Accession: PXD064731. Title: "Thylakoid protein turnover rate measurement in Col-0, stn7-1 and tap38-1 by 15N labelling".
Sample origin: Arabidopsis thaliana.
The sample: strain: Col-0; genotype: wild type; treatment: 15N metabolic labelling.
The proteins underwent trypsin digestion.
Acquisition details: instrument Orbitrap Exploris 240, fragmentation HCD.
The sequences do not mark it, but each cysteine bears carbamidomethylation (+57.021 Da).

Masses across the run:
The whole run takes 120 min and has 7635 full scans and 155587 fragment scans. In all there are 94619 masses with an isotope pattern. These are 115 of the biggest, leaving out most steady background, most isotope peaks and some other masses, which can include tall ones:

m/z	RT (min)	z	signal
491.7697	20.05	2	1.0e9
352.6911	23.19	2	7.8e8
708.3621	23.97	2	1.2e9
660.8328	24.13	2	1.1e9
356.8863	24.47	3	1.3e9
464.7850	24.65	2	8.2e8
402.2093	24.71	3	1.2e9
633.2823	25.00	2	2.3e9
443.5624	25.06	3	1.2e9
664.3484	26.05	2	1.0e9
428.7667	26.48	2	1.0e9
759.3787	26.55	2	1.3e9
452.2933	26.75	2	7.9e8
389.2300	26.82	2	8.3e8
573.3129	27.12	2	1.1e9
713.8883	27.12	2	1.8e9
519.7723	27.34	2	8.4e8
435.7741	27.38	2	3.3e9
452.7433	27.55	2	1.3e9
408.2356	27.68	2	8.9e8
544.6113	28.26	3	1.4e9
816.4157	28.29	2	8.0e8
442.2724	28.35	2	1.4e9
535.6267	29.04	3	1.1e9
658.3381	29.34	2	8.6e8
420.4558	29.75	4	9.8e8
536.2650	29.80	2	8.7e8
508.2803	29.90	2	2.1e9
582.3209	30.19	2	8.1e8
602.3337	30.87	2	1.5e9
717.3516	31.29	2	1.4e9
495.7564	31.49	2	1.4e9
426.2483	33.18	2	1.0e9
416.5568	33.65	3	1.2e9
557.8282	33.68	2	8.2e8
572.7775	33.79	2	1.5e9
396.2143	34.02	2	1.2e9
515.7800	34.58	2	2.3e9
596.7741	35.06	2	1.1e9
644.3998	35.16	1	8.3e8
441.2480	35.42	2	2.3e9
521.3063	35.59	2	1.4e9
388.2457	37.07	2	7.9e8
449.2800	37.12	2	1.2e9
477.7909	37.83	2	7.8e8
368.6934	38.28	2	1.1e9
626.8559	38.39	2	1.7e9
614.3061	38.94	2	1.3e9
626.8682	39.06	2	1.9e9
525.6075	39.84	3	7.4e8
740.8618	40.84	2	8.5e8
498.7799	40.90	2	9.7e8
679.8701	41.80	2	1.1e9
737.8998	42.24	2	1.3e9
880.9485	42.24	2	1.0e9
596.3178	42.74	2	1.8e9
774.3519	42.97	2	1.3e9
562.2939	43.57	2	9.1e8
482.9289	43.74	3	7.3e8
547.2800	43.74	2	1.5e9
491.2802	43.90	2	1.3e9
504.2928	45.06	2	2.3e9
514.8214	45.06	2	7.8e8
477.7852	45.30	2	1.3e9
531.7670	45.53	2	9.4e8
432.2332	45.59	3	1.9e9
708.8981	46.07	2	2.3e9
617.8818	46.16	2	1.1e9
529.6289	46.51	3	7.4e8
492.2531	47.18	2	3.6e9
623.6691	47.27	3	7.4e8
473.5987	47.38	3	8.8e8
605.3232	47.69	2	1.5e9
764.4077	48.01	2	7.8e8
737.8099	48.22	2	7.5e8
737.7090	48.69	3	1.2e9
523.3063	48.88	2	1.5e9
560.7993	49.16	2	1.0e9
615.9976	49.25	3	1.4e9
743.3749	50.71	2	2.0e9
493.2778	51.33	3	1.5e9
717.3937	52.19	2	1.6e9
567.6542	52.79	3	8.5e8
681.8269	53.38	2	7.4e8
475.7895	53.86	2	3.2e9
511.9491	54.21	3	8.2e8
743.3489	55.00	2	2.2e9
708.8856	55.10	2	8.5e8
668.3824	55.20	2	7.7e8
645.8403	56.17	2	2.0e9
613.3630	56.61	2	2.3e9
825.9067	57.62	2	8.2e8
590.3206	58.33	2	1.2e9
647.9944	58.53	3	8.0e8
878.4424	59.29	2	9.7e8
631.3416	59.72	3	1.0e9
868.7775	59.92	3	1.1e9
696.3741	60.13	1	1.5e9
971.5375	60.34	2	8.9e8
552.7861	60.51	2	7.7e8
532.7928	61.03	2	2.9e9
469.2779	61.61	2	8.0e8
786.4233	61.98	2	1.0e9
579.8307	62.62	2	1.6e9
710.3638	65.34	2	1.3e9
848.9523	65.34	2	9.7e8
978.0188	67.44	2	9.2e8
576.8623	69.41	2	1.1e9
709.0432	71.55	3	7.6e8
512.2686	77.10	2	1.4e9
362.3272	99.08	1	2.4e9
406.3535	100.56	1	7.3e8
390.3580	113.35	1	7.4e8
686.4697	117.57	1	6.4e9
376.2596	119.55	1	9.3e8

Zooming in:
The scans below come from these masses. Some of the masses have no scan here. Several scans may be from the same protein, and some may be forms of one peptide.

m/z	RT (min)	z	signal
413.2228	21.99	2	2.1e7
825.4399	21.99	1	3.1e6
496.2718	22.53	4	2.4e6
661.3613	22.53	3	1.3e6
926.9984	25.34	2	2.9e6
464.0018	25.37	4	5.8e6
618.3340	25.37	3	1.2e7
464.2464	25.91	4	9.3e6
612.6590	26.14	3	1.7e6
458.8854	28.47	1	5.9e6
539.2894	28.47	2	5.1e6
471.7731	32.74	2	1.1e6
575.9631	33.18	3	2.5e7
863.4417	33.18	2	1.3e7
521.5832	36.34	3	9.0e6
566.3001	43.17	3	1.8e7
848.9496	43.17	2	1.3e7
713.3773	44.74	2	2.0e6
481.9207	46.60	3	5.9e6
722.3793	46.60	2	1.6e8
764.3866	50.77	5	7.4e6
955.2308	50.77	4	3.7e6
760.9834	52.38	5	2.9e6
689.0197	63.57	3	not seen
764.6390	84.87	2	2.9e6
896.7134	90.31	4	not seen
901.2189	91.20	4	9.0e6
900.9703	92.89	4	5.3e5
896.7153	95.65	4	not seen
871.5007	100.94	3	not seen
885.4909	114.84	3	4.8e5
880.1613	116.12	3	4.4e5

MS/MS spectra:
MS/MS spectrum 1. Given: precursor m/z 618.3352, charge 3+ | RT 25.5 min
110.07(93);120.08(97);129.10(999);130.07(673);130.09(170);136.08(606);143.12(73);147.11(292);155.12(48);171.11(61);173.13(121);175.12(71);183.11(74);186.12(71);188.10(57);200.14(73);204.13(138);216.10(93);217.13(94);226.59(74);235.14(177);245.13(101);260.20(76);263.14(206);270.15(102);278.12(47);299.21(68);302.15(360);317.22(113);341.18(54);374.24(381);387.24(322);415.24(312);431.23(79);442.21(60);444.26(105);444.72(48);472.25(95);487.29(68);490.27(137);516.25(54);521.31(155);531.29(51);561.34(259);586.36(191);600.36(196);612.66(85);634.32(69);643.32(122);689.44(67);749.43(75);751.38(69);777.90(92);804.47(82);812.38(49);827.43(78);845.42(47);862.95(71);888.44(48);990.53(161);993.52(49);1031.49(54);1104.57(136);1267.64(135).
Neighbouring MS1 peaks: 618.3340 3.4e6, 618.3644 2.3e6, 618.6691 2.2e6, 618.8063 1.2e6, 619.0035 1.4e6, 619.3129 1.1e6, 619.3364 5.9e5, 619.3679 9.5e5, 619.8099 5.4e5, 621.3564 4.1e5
ID: KAVSTVYNGEDKPGFLK
Estimated probability: 99%
Source protein: Rhodanese-like domain-containing protein 4, chloroplastic (STR4, Q9M158)
Fragment matches: 120.08: imm F, 129.10: y1-H2O+, 130.09: y1-NH3+, 136.08: imm Y, 147.11: y1+, 183.11: b2-NH3+, 200.14: b2+, 204.13: y3++, 235.14: b5-H2O++, 260.20: y2+, 299.21: b3+, 302.15: internal PGF, 341.18: internal DKP, 415.24: internal PGFL, 487.29: b5+, 561.34: y5+, 586.36: b6+, 612.66: prec-NH3+++, 634.32: y11++, 689.44: y6+, 749.43: b7+, 777.90: y14++, 804.47: y7+, 827.43: y15++, 845.42: b16-NH3++, 862.95: y16++, 990.53: y9+, 1104.57: y10+, 1267.64: y11+

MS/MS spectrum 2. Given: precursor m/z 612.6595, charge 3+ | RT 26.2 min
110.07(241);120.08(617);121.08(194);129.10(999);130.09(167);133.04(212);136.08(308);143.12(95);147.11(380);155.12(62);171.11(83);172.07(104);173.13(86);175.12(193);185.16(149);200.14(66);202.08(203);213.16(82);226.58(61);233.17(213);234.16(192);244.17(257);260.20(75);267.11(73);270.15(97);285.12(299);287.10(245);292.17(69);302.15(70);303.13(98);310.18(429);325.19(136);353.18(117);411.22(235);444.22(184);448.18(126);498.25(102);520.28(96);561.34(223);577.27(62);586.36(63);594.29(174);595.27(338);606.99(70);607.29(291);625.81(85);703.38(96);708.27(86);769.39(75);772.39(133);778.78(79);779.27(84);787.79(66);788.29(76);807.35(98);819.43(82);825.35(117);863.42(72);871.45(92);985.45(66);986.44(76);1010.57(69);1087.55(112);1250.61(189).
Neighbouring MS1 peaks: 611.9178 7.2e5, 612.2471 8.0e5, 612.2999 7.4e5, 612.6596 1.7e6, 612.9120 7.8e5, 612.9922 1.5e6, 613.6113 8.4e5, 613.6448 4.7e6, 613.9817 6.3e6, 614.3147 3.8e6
ID: KAVSTVYN[-17.0265]GEDKPGFLK
Estimated probability: 35%
Source protein: Rhodanese-like domain-containing protein 4, chloroplastic (STR4, Q9M158), if the peptide is right
Fragment matches: 120.08: imm F, 129.10: y1-H2O+, 130.09: y1-NH3+, 136.08: imm Y, 147.11: y1+, 200.14: b2+, 260.20: y2+, 302.15: internal PGF, 561.34: y5+, 586.36: b6+, 606.99: prec-NH3+++, 625.81: y11++, 769.39: y14++, 1087.55: y10+, 1250.61: y11+

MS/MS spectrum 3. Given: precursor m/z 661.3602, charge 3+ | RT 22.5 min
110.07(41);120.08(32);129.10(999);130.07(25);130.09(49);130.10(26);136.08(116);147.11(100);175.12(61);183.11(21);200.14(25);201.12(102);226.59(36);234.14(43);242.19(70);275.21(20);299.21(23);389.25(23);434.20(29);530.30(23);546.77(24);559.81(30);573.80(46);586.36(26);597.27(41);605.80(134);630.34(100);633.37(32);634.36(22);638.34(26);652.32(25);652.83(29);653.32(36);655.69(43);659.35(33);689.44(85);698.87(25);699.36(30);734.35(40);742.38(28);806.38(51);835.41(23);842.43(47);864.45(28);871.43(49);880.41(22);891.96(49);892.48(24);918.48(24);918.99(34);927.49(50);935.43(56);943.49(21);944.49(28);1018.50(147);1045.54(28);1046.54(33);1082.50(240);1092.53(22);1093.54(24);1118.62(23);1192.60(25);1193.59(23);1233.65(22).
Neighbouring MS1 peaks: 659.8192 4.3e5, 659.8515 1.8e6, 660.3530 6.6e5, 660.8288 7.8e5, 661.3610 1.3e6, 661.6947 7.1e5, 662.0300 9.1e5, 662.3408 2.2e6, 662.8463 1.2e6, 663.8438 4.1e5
Against scan 1, the neutral mass is about 129.08 Da heavier. The peaks in common include scan 1's b2+, b3+, b6+ and y1+. Shifted by that mass, divided by the ion's charge: scan 1's y10+ to 1233.65 (y11+ here), y11++ to 698.87 (y12++ here), y14++ to 842.43 (y15++ here), y15++ to 891.96 (y16++ here), y16++ to 927.49 (y17++ here).
ID: KAVSTVYN[+0.9840]GEDKPGFLKK
Estimated probability: 99%
Source protein: Rhodanese-like domain-containing protein 4, chloroplastic (STR4, Q9M158)
Fragment matches: 120.08: imm F, 129.10: y1-H2O+, 130.09: y1-NH3+, 136.08: imm Y, 147.11: y1+, 183.11: b2-NH3+, 200.14: b2+, 275.21: y2+, 299.21: b3+, 389.25: internal FLK, 559.81: y10++, 586.36: b6+, 655.69: prec-NH3+++, 689.44: y6+, 698.87: y12++, 699.36: y12++ M+1, 842.43: y15++, 864.45: b8+, 891.96: y16++, 918.48: b17++, 927.49: y17++, 1118.62: y10+, 1233.65: y11+

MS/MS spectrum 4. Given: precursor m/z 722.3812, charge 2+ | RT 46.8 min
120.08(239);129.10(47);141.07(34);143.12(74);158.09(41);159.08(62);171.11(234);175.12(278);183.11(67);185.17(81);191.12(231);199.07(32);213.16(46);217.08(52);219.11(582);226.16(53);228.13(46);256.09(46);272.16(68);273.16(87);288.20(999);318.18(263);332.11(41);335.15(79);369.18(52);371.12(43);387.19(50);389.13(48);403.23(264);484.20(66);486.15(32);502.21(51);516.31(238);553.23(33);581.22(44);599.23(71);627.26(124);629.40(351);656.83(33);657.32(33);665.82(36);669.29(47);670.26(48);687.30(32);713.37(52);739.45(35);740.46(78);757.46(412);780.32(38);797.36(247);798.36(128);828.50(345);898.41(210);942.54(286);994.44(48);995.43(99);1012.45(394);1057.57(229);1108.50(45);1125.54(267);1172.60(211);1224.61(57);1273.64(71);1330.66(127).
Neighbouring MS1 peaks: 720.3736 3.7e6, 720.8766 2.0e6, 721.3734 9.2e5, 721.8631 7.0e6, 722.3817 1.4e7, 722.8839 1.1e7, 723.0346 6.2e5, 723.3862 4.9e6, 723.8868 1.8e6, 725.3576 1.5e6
ID: LGTDDNAQLLDIR
Estimated probability: 99%
Source protein: Rhodanese-like domain-containing protein 4, chloroplastic (STR4, Q9M158)
Fragment matches: 141.07: internal GT-H2O, 143.12: a2+, 158.09: y1-NH3+, 159.08: internal GT, 171.11: b2+, 175.12: y1+, 199.07: internal TD-H2O, 217.08: internal TD, 272.16: b3+, 288.20: y2+, 332.11: internal TDD, 369.18: b4-H2O+, 387.19: b4+, 389.13: internal GTDD, 403.23: y3+, 484.20: b5-H2O+, 502.21: b5+, 516.31: y4+, 599.23: b6-NH3+, 629.40: y5+, 656.83: y12-H2O++, 657.32: y12-NH3++, 669.29: b7-H2O+, 670.26: b7-NH3+, 687.30: b7+, 713.37: prec-H2O++, 739.45: y6-H2O+, 757.46: y6+, 828.50: y7+, 942.54: y8+, 1057.57: y9+, 1172.60: y10+, 1273.64: y11+, 1330.66: y12+

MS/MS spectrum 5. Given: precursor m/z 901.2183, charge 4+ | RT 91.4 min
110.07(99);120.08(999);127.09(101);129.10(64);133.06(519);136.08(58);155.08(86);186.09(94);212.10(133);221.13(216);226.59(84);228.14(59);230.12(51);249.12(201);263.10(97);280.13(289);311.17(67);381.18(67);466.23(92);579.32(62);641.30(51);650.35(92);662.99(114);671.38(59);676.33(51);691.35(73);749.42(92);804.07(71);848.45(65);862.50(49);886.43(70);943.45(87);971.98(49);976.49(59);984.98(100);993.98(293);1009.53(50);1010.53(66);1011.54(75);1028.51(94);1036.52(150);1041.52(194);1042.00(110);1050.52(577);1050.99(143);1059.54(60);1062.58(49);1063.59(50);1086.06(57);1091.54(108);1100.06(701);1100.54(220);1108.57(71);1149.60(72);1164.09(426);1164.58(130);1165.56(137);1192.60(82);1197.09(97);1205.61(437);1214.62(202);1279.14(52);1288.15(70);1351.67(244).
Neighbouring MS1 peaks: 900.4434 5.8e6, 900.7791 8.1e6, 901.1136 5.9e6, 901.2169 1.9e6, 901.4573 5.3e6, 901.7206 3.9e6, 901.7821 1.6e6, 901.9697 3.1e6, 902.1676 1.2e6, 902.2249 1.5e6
ID: FKDPENTTLYILDKFDGNSELVAELVALN[+0.9840]GFK
Estimated probability: 45%
Source protein: Rhodanese-like domain-containing protein 4, chloroplastic (STR4, Q9M158), if the peptide is right
Fragment matches: 120.08: imm F, 129.10: y1-H2O+, 136.08: imm Y, 466.23: y4+, 579.32: y5+, 650.35: y6+, 749.42: y7+, 862.50: y8+, 1028.51: b9-H2O+, 1062.58: y10+, 1063.59: y10+ M+1, 1091.54: b19-NH3++, 1100.06: b19++, 1164.58: b20++

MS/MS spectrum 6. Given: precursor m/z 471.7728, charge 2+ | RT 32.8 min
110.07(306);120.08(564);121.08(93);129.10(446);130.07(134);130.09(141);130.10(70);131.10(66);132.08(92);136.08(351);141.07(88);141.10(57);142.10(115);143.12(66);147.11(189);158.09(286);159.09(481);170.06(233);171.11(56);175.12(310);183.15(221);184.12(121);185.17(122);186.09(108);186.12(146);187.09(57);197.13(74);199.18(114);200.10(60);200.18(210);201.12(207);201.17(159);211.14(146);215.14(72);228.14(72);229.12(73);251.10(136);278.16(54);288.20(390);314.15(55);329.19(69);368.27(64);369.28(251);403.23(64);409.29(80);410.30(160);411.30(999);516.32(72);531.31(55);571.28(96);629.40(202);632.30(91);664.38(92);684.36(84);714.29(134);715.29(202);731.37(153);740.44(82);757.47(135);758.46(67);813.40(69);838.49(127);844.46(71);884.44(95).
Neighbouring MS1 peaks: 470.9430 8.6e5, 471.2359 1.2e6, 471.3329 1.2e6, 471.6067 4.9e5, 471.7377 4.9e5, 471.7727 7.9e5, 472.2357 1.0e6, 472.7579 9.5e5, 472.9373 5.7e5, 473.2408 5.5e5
Against scan 4, the neutral mass is about 501.22 Da lighter. Recurring here: scan 4's y1+, y2+, y3+, y4+, y5+ and y6+. Moved by the same mass: that scan's b7+ to 186.09 (b2+ here).
ID: NAQLLDIR
Estimated probability: 99%
Source protein: Rhodanese-like domain-containing protein 4, chloroplastic (STR4, Q9M158)
Fragment matches: 158.09: a2+, 175.12: y1+, 186.09: b2+, 288.20: y2+, 314.15: b3+, 403.23: y3+, 516.32: y4+, 629.40: y5+, 740.44: y6-NH3+, 757.47: y6+

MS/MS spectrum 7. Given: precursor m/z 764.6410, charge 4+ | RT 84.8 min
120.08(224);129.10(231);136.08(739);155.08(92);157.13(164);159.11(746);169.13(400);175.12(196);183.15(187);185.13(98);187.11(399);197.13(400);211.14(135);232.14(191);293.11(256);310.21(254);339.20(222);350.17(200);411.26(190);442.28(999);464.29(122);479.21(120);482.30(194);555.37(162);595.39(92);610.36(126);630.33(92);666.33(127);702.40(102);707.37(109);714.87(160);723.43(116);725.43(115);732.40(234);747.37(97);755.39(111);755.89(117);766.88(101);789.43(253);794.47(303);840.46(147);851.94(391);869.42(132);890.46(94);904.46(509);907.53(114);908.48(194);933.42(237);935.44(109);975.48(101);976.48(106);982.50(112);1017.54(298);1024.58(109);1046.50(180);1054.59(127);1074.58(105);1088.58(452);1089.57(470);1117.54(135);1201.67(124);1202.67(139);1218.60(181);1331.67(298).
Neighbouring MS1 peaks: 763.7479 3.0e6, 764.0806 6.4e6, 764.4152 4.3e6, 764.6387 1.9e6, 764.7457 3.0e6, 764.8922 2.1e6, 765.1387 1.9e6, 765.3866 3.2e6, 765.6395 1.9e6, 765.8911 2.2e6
ID: NGDAGMVKMTPTKPMVVETFSEYPPLGR picked at isotope +3
Estimated probability: 25%
Source protein: Elongation factor 1-alpha 1 (A1, P0DH99), if the peptide is right
Fragment matches: 120.08: imm F, 136.08: imm Y, 175.12: y1+, 232.14: y2+, 442.28: y4+, 666.33: b13++, 702.40: y6+, 714.87: b14++, 747.37: y13++, 935.44: b18-NH3++, 1331.67: b13+

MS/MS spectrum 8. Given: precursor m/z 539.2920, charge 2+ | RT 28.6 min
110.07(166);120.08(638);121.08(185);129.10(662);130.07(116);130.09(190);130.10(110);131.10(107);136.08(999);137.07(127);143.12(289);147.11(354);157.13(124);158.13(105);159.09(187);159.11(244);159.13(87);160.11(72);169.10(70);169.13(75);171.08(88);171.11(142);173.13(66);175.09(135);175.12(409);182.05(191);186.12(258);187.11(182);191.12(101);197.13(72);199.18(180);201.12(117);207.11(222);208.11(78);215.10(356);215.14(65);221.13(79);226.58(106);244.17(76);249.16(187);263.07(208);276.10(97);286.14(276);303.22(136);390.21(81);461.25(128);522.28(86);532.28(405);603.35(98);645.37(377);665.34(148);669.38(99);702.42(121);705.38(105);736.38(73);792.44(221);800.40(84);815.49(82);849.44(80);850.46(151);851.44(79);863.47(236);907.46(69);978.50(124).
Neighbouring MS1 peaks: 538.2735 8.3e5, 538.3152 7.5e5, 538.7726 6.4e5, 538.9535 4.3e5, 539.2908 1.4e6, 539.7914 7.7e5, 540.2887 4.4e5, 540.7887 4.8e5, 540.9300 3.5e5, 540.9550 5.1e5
ID: VDAFIAASQR
Estimated probability: 99%
Source protein: Uncharacterized protein (AXX17_At5g15360, A0A178UH48)
Fragment matches: 120.08: imm F, 175.12: y1+, 187.11: a2+, 215.10: b2+, 286.14: b3+, 390.21: y3+, 461.25: y4+, 532.28: y5+, 645.37: y6+, 792.44: y7+, 863.47: y8+, 978.50: y9+

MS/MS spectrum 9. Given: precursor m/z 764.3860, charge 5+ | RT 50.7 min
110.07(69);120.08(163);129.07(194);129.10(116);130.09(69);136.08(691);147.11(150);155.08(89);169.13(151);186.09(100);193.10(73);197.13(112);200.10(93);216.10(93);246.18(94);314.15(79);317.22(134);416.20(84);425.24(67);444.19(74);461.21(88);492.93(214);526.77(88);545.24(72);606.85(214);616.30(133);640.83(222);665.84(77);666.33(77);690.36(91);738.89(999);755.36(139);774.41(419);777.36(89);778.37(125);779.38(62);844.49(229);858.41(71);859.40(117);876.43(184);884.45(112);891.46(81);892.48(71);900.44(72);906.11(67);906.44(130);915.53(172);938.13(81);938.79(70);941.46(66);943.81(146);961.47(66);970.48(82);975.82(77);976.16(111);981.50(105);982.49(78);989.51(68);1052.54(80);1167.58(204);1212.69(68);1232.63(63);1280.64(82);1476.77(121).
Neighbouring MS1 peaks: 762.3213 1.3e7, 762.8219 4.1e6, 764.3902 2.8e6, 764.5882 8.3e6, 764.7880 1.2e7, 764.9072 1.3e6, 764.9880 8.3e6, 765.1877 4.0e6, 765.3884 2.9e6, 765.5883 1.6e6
ID: GAANFTSQVIIMNHPGQIGNGYAPVLDCHTSHIAVK
Estimated probability: 99%
Source protein: Elongation factor 1-alpha 1 (A1, P0DH99)
Fragment matches: 110.07: imm H, 120.08: imm F, 129.07: b2+, 129.10: y1-H2O+, 130.09: y1-NH3+, 136.08: imm Y, 147.11: y1+, 155.08: internal PG, 169.13: internal PV-CO, 186.09: internal AN, 197.13: internal PV, 200.10: b3+, 216.10: internal SQ, 246.18: y2+, 314.15: b4+, 317.22: y3+, 425.24: internal PVLD, 444.19: b5-NH3+, 461.21: b5+, 492.93: y13+++, 526.77: y9++, 545.24: b6-NH3+, 640.83: y11++, 690.36: y12++, 738.89: y13++, 774.41: y14++, 777.36: b8+, 858.41: b9-H2O+, 859.40: b9-NH3+, 876.43: b9+, 884.45: y16++, 906.11: y25+++, 906.44: y25+++ M+1, 941.46: y17++, 943.81: y26+++, 961.47: y18-NH3++, 981.50: y27+++, 989.51: b10+, 1052.54: y9+, 1280.64: y11+, 1476.77: y13+

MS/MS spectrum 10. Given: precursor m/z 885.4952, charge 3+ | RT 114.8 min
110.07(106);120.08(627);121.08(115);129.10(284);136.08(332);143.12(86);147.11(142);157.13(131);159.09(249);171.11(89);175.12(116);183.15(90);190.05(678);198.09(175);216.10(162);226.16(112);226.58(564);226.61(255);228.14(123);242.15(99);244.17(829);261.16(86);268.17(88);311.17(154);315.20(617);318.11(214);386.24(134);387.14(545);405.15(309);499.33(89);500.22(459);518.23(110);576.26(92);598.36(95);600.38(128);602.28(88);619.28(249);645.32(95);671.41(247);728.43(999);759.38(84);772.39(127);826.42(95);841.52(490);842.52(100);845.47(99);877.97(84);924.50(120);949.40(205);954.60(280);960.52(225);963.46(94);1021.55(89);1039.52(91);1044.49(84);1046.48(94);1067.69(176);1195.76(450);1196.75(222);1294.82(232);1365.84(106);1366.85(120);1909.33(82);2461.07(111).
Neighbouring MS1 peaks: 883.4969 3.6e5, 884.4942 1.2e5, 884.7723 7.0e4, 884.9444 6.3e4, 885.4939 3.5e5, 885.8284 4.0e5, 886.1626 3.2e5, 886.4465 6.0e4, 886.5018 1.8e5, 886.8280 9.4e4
ID: [+42.0106]-M[+15.9949]QSLTSNEVAGLAVGALLLGATIAAPK
Estimated probability: 99%
Source protein: Uncharacterized protein (AXX17_At5g15360, A0A178UH48)
Fragment matches: 129.10: y1-H2O+, 143.12: internal VA-CO, 147.11: y1+, 171.11: internal VA, 190.05: b1+, 198.09: internal QS-H2O, 216.10: internal QS, 226.16: y2-H2O+, 228.14: internal VAG, 242.15: internal AGL, 244.17: y2+, 315.20: y3+, 318.11: b2+, 386.24: y4+, 387.14: b3-H2O+, 405.15: b3+, 499.33: y5+, 500.22: b4-H2O+, 518.23: b4+, 600.38: y6+, 619.28: b5+, 671.41: y7+, 728.43: y8+, 841.52: y9+, 949.40: b8+, 954.60: y10+, 1067.69: y11+, 1195.76: y13+, 1294.82: y14+, 1365.84: y15+

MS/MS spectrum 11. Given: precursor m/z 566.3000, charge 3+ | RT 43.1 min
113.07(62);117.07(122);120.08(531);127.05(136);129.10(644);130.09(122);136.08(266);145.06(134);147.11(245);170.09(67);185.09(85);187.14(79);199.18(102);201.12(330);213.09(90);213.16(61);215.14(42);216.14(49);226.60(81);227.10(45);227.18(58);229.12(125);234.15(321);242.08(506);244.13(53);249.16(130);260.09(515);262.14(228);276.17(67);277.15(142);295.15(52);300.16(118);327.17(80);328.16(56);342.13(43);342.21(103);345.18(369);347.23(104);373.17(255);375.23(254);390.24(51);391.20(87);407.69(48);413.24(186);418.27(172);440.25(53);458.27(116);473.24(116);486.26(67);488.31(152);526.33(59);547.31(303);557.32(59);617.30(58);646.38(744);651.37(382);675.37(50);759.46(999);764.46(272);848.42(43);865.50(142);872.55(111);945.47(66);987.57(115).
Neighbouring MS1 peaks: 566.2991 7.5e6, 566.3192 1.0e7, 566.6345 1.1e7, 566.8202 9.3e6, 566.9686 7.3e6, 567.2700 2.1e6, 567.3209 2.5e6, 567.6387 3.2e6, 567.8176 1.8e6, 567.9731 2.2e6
ID: FKDPENTTLYILDK
Estimated probability: 99%
Source protein: Rhodanese-like domain-containing protein 4, chloroplastic (STR4, Q9M158)
Fragment matches: 120.08: imm F, 129.10: y1-H2O+, 130.09: y1-NH3+, 136.08: imm Y, 147.11: y1+, 244.13: y2-H2O+, 262.14: y2+, 276.17: b2+, 342.13: internal DPE, 342.21: internal ILD, 375.23: y3+, 390.24: internal LYI, 391.20: b3+, 407.69: b7-H2O++, 488.31: y4+, 617.30: b5+, 651.37: y5+, 764.46: y6+, 865.50: y7+
Probably mixed in: GSDILVEAISK (2+), giving 145.06: b2+, 234.15: y2+, 260.09: b3+, 347.23: y3+, 373.17: b4+, 418.27: y4+, 486.26: b5+, 547.31: y5+, 646.38: y6+, 759.46: y7+, 872.55: y8+, 987.57: y9+

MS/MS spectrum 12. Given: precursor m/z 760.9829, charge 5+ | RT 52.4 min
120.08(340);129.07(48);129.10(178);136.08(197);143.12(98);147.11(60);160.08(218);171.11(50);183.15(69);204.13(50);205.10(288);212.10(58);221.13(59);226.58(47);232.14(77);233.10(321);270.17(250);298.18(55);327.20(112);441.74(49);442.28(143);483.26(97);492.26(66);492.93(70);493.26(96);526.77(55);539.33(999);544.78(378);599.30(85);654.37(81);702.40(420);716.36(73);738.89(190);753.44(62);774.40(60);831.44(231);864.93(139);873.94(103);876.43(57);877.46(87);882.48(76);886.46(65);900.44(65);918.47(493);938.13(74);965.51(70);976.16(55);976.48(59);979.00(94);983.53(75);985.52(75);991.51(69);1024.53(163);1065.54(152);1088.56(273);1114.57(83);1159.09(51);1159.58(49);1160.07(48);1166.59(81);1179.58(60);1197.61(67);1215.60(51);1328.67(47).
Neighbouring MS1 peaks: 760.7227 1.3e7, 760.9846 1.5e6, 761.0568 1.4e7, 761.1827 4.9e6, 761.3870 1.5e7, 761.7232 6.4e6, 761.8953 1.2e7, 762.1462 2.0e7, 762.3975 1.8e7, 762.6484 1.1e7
ID: GAANFTSQVIIMNHPGQIGN[-17.0265]GYAPVLDCHTSHIAVK
Estimated probability: 25%
Close rivals: GAANFTSQVIIMN[-17.0265]HPGQIGNGYAPVLDCHTSHIAVK, 10%
Positional isomers that this scan does not fully resolve.
Source protein: Elongation factor 1-alpha 1 (A1, P0DH99), if the peptide is right
Fragment matches, taking the likeliest candidate: 120.08: imm F, 129.07: b2+, 129.10: y1-H2O+, 136.08: imm Y, 147.11: y1+, 298.18: y8+++, 492.93: y13+++, 493.26: y13+++ M+1, 526.77: y9++, 738.89: y13++, 774.40: y14++, 876.43: b9+, 900.44: y25+++, 938.13: y26+++, 1159.09: y22++, 1215.60: b12-H2O+

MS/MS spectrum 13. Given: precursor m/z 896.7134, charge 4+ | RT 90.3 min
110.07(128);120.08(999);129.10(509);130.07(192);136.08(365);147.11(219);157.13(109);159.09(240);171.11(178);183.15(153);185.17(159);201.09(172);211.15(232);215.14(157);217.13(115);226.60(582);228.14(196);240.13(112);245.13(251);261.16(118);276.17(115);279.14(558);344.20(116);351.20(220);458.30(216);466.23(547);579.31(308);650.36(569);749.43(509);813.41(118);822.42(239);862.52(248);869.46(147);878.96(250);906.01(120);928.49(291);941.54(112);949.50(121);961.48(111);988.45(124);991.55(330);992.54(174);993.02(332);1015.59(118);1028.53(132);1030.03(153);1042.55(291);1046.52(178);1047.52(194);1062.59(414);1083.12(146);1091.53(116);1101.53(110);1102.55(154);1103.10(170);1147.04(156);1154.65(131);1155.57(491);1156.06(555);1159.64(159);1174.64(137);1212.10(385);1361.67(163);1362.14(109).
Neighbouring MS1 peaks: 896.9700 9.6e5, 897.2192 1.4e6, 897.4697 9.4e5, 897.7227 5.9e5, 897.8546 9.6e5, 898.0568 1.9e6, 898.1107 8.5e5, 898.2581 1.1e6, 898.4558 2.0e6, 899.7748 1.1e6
ID: no reliable match

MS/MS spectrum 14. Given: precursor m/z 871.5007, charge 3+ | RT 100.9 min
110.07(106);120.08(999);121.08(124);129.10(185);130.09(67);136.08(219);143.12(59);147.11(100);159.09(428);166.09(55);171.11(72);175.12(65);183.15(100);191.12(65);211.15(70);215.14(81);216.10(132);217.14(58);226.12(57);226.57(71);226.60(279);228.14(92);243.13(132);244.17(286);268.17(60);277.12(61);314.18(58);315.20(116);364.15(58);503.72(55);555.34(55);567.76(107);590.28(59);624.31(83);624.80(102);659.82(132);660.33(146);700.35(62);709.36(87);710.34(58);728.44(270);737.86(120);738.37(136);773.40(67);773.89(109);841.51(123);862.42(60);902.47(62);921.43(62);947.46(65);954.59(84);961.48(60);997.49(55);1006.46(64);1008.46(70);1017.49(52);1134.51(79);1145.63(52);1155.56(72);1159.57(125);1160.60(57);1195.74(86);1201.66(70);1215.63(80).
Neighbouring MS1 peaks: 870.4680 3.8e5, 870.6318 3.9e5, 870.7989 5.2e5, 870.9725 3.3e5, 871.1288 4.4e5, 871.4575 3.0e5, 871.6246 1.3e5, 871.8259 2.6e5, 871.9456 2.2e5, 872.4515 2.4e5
Relative to scan 10, the neutral mass is about 41.98 Da lighter. The peaks in common include that scan's y1+, y2+, y3+, y8+, y9+, y10+ and y13+.
ID: M[+15.9949]QSLTSNEVAGLAVGALLLGATIAAPK
Estimated probability: 90%
Source protein: Uncharacterized protein (AXX17_At5g15360, A0A178UH48)
Fragment matches: 129.10: y1-H2O+, 130.09: y1-NH3+, 147.11: y1+, 244.17: y2+, 315.20: y3+, 728.44: y8+, 841.51: y9+, 954.59: y10+, 1006.46: b9+, 1134.51: b11+, 1195.74: y13+

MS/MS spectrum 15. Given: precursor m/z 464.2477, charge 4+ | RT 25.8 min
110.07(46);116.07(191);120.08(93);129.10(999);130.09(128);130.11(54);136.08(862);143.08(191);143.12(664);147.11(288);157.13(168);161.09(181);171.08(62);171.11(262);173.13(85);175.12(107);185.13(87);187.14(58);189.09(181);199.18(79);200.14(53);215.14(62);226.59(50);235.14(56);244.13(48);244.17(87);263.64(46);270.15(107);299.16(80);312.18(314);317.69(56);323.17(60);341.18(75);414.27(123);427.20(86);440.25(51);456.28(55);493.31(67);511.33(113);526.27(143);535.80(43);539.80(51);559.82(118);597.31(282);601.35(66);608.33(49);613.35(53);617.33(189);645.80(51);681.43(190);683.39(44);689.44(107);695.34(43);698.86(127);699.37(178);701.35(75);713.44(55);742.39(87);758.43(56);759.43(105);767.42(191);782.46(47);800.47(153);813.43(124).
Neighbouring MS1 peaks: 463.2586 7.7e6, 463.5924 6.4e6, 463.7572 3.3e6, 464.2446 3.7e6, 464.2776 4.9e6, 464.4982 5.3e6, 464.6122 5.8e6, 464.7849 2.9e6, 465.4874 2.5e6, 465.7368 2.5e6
Relative to scan 3, the neutral mass is about 128.10 Da lighter. Shared peaks include scan 3's y1+, y6+, y10++ and y12++. Shifted by that mass: that scan's b3+ to 171.11 (b2+ here).
ID: AVSTVYN[+0.9840]GEDKPGFLKK
Estimated probability: 90%
Source protein: Rhodanese-like domain-containing protein 4, chloroplastic (STR4, Q9M158)
Fragment matches: 120.08: imm F, 129.10: y1-H2O+, 130.09: y1-NH3+, 130.11: y1-H2O+ M+1, 136.08: imm Y, 143.12: a2+, 147.11: y1+, 171.11: b2+, 341.18: b4-H2O+, 440.25: b5-H2O+, 559.82: y10++, 608.33: y11-H2O++, 617.33: y11++, 689.44: y6+, 698.86: y12++

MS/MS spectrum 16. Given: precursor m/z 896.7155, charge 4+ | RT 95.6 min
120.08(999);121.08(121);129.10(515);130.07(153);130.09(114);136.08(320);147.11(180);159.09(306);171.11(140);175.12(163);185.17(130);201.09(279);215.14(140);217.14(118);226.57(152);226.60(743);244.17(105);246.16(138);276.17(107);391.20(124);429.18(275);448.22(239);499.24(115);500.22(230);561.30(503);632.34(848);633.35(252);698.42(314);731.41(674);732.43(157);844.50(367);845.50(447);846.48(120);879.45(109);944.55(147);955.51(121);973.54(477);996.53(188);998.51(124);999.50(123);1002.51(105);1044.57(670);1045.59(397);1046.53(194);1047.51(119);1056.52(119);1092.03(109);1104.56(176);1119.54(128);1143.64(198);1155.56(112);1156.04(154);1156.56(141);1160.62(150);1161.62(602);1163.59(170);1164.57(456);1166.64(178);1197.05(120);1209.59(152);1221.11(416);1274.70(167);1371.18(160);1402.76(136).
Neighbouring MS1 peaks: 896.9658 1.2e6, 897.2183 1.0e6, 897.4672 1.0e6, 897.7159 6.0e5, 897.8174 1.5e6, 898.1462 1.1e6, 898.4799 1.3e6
Compared with scan 11, this peptide measures about 1886.95 Da heavier. Shared peaks include scan 11's b2+, b3+ and y1+.
ID: FKDPENTTLYILDKFDGNSELVAELVALN[-17.0265]GFK
Estimated probability: 70%
Source protein: Rhodanese-like domain-containing protein 4, chloroplastic (STR4, Q9M158), if the peptide is right
Fragment matches: 120.08: imm F, 129.10: y1-H2O+, 130.09: y1-NH3+, 136.08: imm Y, 147.11: y1+, 171.11: internal VA, 201.09: internal AE, 215.14: internal TL, 276.17: b2+, 391.20: b3+, 448.22: y4+, 561.30: y5+, 632.34: y6+, 731.41: y7+, 844.50: y8+, 973.54: y9+, 999.50: b17++, 1044.57: y10+, 1046.53: b9+, 1047.51: b18-H2O++, 1056.52: b18++, 1143.64: y11+, 1155.56: b20-H2O++, 1156.04: b20-NH3++, 1164.57: b20++, 1209.59: b10+, 1221.11: b21++

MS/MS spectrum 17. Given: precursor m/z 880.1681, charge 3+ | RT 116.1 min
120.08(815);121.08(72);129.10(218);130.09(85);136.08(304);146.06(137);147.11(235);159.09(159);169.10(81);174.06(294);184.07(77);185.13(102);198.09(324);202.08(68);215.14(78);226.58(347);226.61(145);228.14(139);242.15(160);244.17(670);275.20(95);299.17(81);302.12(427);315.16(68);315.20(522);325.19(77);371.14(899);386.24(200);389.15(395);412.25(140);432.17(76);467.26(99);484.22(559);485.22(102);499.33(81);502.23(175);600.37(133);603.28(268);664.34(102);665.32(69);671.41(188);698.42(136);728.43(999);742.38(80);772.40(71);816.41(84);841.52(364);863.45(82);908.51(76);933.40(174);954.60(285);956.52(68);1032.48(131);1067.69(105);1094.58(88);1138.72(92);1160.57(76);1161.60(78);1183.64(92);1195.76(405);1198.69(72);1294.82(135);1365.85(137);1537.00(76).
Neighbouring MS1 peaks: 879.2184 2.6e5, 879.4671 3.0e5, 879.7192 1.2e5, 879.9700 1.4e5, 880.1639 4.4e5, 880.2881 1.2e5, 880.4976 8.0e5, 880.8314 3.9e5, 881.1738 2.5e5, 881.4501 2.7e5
Compared with scan 10, the neutral mass is about 15.98 Da lighter. Shared peaks include that scan's y7+, y8+, y9+, y10+, y11+, y13+, y14+ and y15+. Moved by the same mass: scan 10's b8+ to 933.40.
ID: [+42.0106]-MQSLTSNEVAGLAVGALLLGATIAAPK
Estimated probability: 90%
Source protein: Uncharacterized protein (AXX17_At5g15360, A0A178UH48)
Fragment matches: 129.10: y1-H2O+, 130.09: y1-NH3+, 146.06: a1+, 147.11: y1+, 169.10: internal AP, 174.06: b1+, 184.07: internal SN-H2O, 185.13: internal LA, 202.08: internal SN, 215.14: internal LT, 228.14: internal VAG, 242.15: internal AGL, 244.17: y2+, 299.17: internal AVGA, 302.12: b2+, 315.20: y3+, 371.14: b3-H2O+, 386.24: y4+, 389.15: b3+, 412.25: y9-H2O++, 432.17: internal TSNE, 484.22: b4-H2O+, 499.33: y5+, 502.23: b4+, 600.37: y6+, 603.28: b5+, 671.41: y7+, 728.43: y8+, 841.52: y9+, 933.40: b8+, 954.60: y10+, 1032.48: b9+, 1067.69: y11+, 1138.72: y12+, 1195.76: y13+, 1294.82: y14+, 1365.85: y15+

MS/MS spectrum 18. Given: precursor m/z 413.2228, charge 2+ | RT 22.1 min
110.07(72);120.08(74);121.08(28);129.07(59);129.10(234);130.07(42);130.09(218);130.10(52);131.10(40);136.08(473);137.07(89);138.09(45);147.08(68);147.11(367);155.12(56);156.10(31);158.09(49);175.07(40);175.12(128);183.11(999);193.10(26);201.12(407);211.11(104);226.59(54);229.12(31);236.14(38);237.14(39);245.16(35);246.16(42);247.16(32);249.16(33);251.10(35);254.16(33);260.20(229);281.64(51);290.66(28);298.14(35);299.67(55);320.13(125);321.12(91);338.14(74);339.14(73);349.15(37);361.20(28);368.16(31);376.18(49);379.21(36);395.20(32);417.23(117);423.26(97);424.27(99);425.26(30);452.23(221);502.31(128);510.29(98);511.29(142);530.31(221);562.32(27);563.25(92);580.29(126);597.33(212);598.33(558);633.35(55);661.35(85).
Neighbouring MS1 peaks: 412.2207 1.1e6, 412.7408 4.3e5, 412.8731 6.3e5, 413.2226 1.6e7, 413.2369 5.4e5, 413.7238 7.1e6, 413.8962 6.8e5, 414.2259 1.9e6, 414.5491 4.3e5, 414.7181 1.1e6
ID: EVSSYLK
Estimated probability: 85%
Source protein: Elongation factor 1-alpha 1 (A1, P0DH99)
Fragment matches: 129.10: y1-H2O+, 130.09: y1-NH3+, 136.08: imm Y, 147.11: y1+, 201.12: a2+, 211.11: b2-H2O+, 229.12: b2+, 260.20: y2+, 298.14: b3-H2O+, 320.13: internal SSY-H2O, 338.14: internal SSY, 423.26: y3+, 510.29: y4+, 597.33: y5+
Probably mixed in: RPYLMQGGYR (3+), giving 175.12: y1+, 254.16: b2+, 395.20: y3+, 417.23: b3+, 452.23: y4+, 530.31: b4+, 580.29: y5+, 661.35: b5+

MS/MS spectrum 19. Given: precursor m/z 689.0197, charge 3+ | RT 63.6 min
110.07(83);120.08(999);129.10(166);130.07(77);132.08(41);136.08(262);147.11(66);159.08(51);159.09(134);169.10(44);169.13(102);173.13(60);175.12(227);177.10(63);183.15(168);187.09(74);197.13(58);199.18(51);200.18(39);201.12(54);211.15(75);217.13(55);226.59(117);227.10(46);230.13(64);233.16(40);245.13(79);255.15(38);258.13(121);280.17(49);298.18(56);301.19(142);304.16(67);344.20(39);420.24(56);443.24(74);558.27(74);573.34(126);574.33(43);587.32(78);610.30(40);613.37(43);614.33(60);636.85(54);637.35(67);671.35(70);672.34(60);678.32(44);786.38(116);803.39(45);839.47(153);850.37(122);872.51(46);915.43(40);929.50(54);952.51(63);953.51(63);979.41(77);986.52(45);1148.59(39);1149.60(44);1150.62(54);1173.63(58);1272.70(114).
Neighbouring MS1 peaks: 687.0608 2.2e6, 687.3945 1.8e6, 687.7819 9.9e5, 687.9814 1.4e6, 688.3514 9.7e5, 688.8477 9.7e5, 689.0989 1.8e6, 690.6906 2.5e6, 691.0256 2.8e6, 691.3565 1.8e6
ID: KIPFVPISGFEGDNM[+15.9949]IER
Estimated probability: 80%
Source protein: Elongation factor 1-alpha 1 (A1, P0DH99), if the peptide is right
Fragment matches: 120.08: imm F, 175.12: y1+, 280.17: internal PIS-H2O, 298.18: internal PIS, 304.16: y2+, 344.20: internal PFV, 636.85: b12++, 637.35: b12++ M+1, 678.32: y5+, 786.38: y7-CH4SO+, 850.37: y7+, 979.41: y8+, 1272.70: b12+

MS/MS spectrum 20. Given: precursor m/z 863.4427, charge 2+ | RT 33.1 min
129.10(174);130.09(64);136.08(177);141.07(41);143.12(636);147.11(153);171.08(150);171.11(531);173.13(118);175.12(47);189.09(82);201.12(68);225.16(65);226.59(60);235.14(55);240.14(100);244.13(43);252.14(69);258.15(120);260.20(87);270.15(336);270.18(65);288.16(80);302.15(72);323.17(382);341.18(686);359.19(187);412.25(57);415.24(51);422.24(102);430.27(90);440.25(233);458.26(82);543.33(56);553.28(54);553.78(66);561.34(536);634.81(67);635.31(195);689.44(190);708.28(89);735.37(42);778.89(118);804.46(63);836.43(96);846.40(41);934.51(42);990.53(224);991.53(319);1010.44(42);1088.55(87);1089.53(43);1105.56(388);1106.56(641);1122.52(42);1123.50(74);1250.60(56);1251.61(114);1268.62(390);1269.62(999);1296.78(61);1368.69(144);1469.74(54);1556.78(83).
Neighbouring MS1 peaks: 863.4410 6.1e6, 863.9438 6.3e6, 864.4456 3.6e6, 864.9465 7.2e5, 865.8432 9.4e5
Relative to scan 15, this peptide measures about 128.09 Da lighter. The peaks in common include that scan's b2+ and y1+. Shifted by that mass, divided by the ion's charge: scan 15's y6+ to 561.34 (y5+ here), y11++ to 553.28 (y10++ here), y12++ to 634.81 (y11++ here).
ID: AVSTVYN[+0.9840]GEDKPGFLK
Estimated probability: 98%
Source protein: Rhodanese-like domain-containing protein 4, chloroplastic (STR4, Q9M158)
Fragment matches: 129.10: y1-H2O+, 130.09: y1-NH3+, 136.08: imm Y, 143.12: a2+, 147.11: y1+, 171.08: internal ST-H2O, 171.11: b2+, 173.13: internal TV-CO, 189.09: internal ST, 201.12: internal TV, 240.14: b3-H2O+, 244.13: internal DK, 258.15: b3+, 260.20: y2+, 270.15: internal VST-H2O, 288.16: internal VST, 302.15: internal PGF, 341.18: b4-H2O+, 359.19: b4+, 415.24: internal PGFL, 430.27: a5+, 440.25: b5-H2O+, 458.26: b5+, 553.28: y10++, 553.78: y10++ M+1, 561.34: y5+, 634.81: y11++, 689.44: y6+, 804.46: y7+, 990.53: y9+, 1105.56: y10+, 1250.60: y11-H2O+, 1268.62: y11+

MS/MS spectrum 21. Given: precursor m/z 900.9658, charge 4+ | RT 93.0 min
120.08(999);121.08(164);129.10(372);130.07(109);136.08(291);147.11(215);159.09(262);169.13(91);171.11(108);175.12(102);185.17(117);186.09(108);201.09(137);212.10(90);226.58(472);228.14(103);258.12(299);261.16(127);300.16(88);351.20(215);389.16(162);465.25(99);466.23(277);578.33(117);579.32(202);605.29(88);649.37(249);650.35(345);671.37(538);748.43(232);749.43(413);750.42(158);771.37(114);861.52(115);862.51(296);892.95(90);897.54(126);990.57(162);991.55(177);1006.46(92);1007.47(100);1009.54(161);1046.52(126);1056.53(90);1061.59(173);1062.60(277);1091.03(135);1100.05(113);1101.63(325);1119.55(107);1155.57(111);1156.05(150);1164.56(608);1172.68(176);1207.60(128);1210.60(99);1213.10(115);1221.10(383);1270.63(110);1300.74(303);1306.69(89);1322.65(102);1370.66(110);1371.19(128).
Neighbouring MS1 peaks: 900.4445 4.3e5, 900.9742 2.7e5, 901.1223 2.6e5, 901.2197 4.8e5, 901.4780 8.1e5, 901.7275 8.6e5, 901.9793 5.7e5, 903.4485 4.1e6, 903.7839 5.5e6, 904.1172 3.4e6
ID: FKDPENTTLYILDKFDGNSELVAELVALNGFK
Estimated probability: 99%
Source protein: Rhodanese-like domain-containing protein 4, chloroplastic (STR4, Q9M158)
Fragment matches: 120.08: imm F, 129.10: y1-H2O+, 136.08: imm Y, 147.11: y1+, 300.16: internal VAE, 351.20: y3+, 465.25: y4+, 578.33: y5+, 605.29: b10++, 649.37: y6+, 748.43: y7+, 861.52: y8+, 990.57: y9+, 1046.52: b9+, 1056.53: b18++, 1061.59: y10+, 1091.03: b19-H2O++, 1100.05: b19++, 1155.57: b20-H2O++, 1156.05: b20-NH3++, 1164.56: b20++, 1221.10: b21++, 1270.63: b22++, 1322.65: b11+, 1370.66: b24++

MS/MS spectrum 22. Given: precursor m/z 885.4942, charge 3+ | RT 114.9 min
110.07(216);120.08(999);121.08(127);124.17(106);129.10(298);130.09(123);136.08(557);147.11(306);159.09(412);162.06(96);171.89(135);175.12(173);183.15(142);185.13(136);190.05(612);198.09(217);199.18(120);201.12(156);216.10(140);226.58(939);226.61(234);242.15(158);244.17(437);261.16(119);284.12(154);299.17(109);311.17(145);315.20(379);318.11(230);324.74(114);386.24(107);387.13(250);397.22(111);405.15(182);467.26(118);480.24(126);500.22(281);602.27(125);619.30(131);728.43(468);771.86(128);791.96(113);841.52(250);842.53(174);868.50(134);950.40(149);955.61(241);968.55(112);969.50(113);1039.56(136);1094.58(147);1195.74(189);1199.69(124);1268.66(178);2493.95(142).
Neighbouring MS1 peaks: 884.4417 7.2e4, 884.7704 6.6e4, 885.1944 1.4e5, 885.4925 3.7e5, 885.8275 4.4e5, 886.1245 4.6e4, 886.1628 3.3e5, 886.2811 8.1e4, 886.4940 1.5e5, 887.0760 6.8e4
The same precursor as scan 10 and at about the same time. Shared peaks include that scan's b3+, y1+, y2+, y3+, y4+, y8+, y9+ and y13+.
ID: [+42.0106]-M[+15.9949]QSLTSNEVAGLAVGALLLGATIAAPK
Estimated probability: 90%
Source protein: Uncharacterized protein (AXX17_At5g15360, A0A178UH48)
Fragment matches: 129.10: y1-H2O+, 130.09: y1-NH3+, 147.11: y1+, 162.06: a1+, 190.05: b1+, 244.17: y2+, 299.17: internal AVGA, 315.20: y3+, 318.11: b2+, 386.24: y4+, 387.13: b3-H2O+, 405.15: b3+, 500.22: b4-H2O+, 728.43: y8+, 841.52: y9+, 1195.74: y13+

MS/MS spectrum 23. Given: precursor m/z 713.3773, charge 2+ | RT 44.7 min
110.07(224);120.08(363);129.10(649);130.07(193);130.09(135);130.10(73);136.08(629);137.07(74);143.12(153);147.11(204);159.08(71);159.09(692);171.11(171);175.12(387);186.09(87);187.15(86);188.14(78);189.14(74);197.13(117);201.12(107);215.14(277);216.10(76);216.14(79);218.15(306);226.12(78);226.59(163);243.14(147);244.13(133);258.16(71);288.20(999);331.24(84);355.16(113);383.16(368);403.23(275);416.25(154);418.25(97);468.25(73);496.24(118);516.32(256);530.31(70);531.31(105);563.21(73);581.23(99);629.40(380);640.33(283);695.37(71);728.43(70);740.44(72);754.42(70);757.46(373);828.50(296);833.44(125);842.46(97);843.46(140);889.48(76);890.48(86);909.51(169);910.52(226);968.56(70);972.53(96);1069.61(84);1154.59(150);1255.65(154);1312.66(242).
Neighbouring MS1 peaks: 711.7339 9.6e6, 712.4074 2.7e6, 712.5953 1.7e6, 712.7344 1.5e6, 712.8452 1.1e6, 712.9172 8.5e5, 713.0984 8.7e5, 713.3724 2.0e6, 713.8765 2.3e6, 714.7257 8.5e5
ID: LGTD[-18.0106]DNAQLLDIR
Estimated probability: 45%
Close rivals: LGTDD[-18.0106]NAQLLDIR, 45%
Positional isomers that this scan does not fully resolve.
Source protein: Rhodanese-like domain-containing protein 4, chloroplastic (STR4, Q9M158)
Fragment matches, taking the likeliest candidate: 143.12: a2+, 171.11: b2+, 175.12: y1+, 288.20: y2+, 403.23: y3+, 516.32: y4+, 581.23: b6-NH3+, 629.40: y5+, 740.44: y6-NH3+, 757.46: y6+, 828.50: y7+, 1154.59: y10+, 1255.65: y11+, 1312.66: y12+

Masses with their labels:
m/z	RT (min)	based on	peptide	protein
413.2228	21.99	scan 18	EVSSYLK	A1
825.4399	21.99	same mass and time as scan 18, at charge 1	EVSSYLK	A1
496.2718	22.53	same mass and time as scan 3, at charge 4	KAVSTVYN[+0.9840]GEDKPGFLKK	STR4
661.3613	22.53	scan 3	KAVSTVYN[+0.9840]GEDKPGFLKK	STR4
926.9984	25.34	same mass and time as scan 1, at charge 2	KAVSTVYNGEDKPGFLK	STR4
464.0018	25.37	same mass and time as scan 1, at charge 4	KAVSTVYNGEDKPGFLK	STR4
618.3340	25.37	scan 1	KAVSTVYNGEDKPGFLK	STR4
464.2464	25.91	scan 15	AVSTVYN[+0.9840]GEDKPGFLKK	STR4
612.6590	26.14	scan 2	KAVSTVYN[-17.0265]GEDKPGFLK (only a guess)	STR4, if the peptide is right
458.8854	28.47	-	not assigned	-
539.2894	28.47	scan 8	VDAFIAASQR	Uncharacterized protein (A0A178UH48)
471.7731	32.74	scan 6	NAQLLDIR	STR4
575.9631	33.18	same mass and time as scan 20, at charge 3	AVSTVYN[+0.9840]GEDKPGFLK	STR4
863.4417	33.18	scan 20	AVSTVYN[+0.9840]GEDKPGFLK	STR4
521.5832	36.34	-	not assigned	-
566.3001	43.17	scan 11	FKDPENTTLYILDK	STR4
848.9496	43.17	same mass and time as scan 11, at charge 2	FKDPENTTLYILDK	STR4
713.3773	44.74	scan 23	LGTD[-18.0106]DNAQLLDIR (site uncertain)	STR4
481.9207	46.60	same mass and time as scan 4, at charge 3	LGTDDNAQLLDIR	STR4
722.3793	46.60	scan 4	LGTDDNAQLLDIR	STR4
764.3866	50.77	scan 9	GAANFTSQVIIMNHPGQIGNGYAPVLDCHTSHIAVK	A1
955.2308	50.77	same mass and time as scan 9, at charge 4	GAANFTSQVIIMNHPGQIGNGYAPVLDCHTSHIAVK	A1
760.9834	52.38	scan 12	GAANFTSQVIIMNHPGQIGN[-17.0265]GYAPVLDCHTSHIAVK (only a guess)	A1, if the peptide is right
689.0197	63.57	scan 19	KIPFVPISGFEGDNM[+15.9949]IER (uncertain)	A1, if the peptide is right
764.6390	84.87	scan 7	NGDAGMVKMTPTKPMVVETFSEYPPLGR picked at isotope +3 (only a guess)	A1, if the peptide is right
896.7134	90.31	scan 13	not assigned	-
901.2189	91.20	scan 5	FKDPENTTLYILDKFDGNSELVAELVALN[+0.9840]GFK (only a guess)	STR4, if the peptide is right
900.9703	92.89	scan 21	FKDPENTTLYILDKFDGNSELVAELVALNGFK	STR4
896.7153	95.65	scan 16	FKDPENTTLYILDKFDGNSELVAELVALN[-17.0265]GFK (uncertain)	STR4, if the peptide is right
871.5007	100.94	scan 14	M[+15.9949]QSLTSNEVAGLAVGALLLGATIAAPK	Uncharacterized protein (A0A178UH48)
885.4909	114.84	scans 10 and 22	[+42.0106]-M[+15.9949]QSLTSNEVAGLAVGALLLGATIAAPK	Uncharacterized protein (A0A178UH48)
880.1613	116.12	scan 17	[+42.0106]-MQSLTSNEVAGLAVGALLLGATIAAPK	Uncharacterized protein (A0A178UH48)

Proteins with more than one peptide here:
- Scans 1, 3, 4, 6, 11, 15, 20, 21 and 23: 8 peptides of Rhodanese-like domain-containing protein 4, chloroplastic (STR4, Q9M158). These scans cover residues 142-154, 173-190 and 195-226 of its 466 residues. Scans 2, 5 and 16 may belong here too.
- Scans 8, 10, 14, 17 and 22: 2 peptides of Uncharacterized protein (AXX17_At5g15360, A0A178UH48). These scans cover residues 1-37 of its 99 residues.
- Scans 9 and 18: 2 peptides of Elongation factor 1-alpha 1 (A1, P0DH99). These scans cover residues 173-179 and 324-359 of its 449 residues. Scans 7, 12 and 19 may belong here too.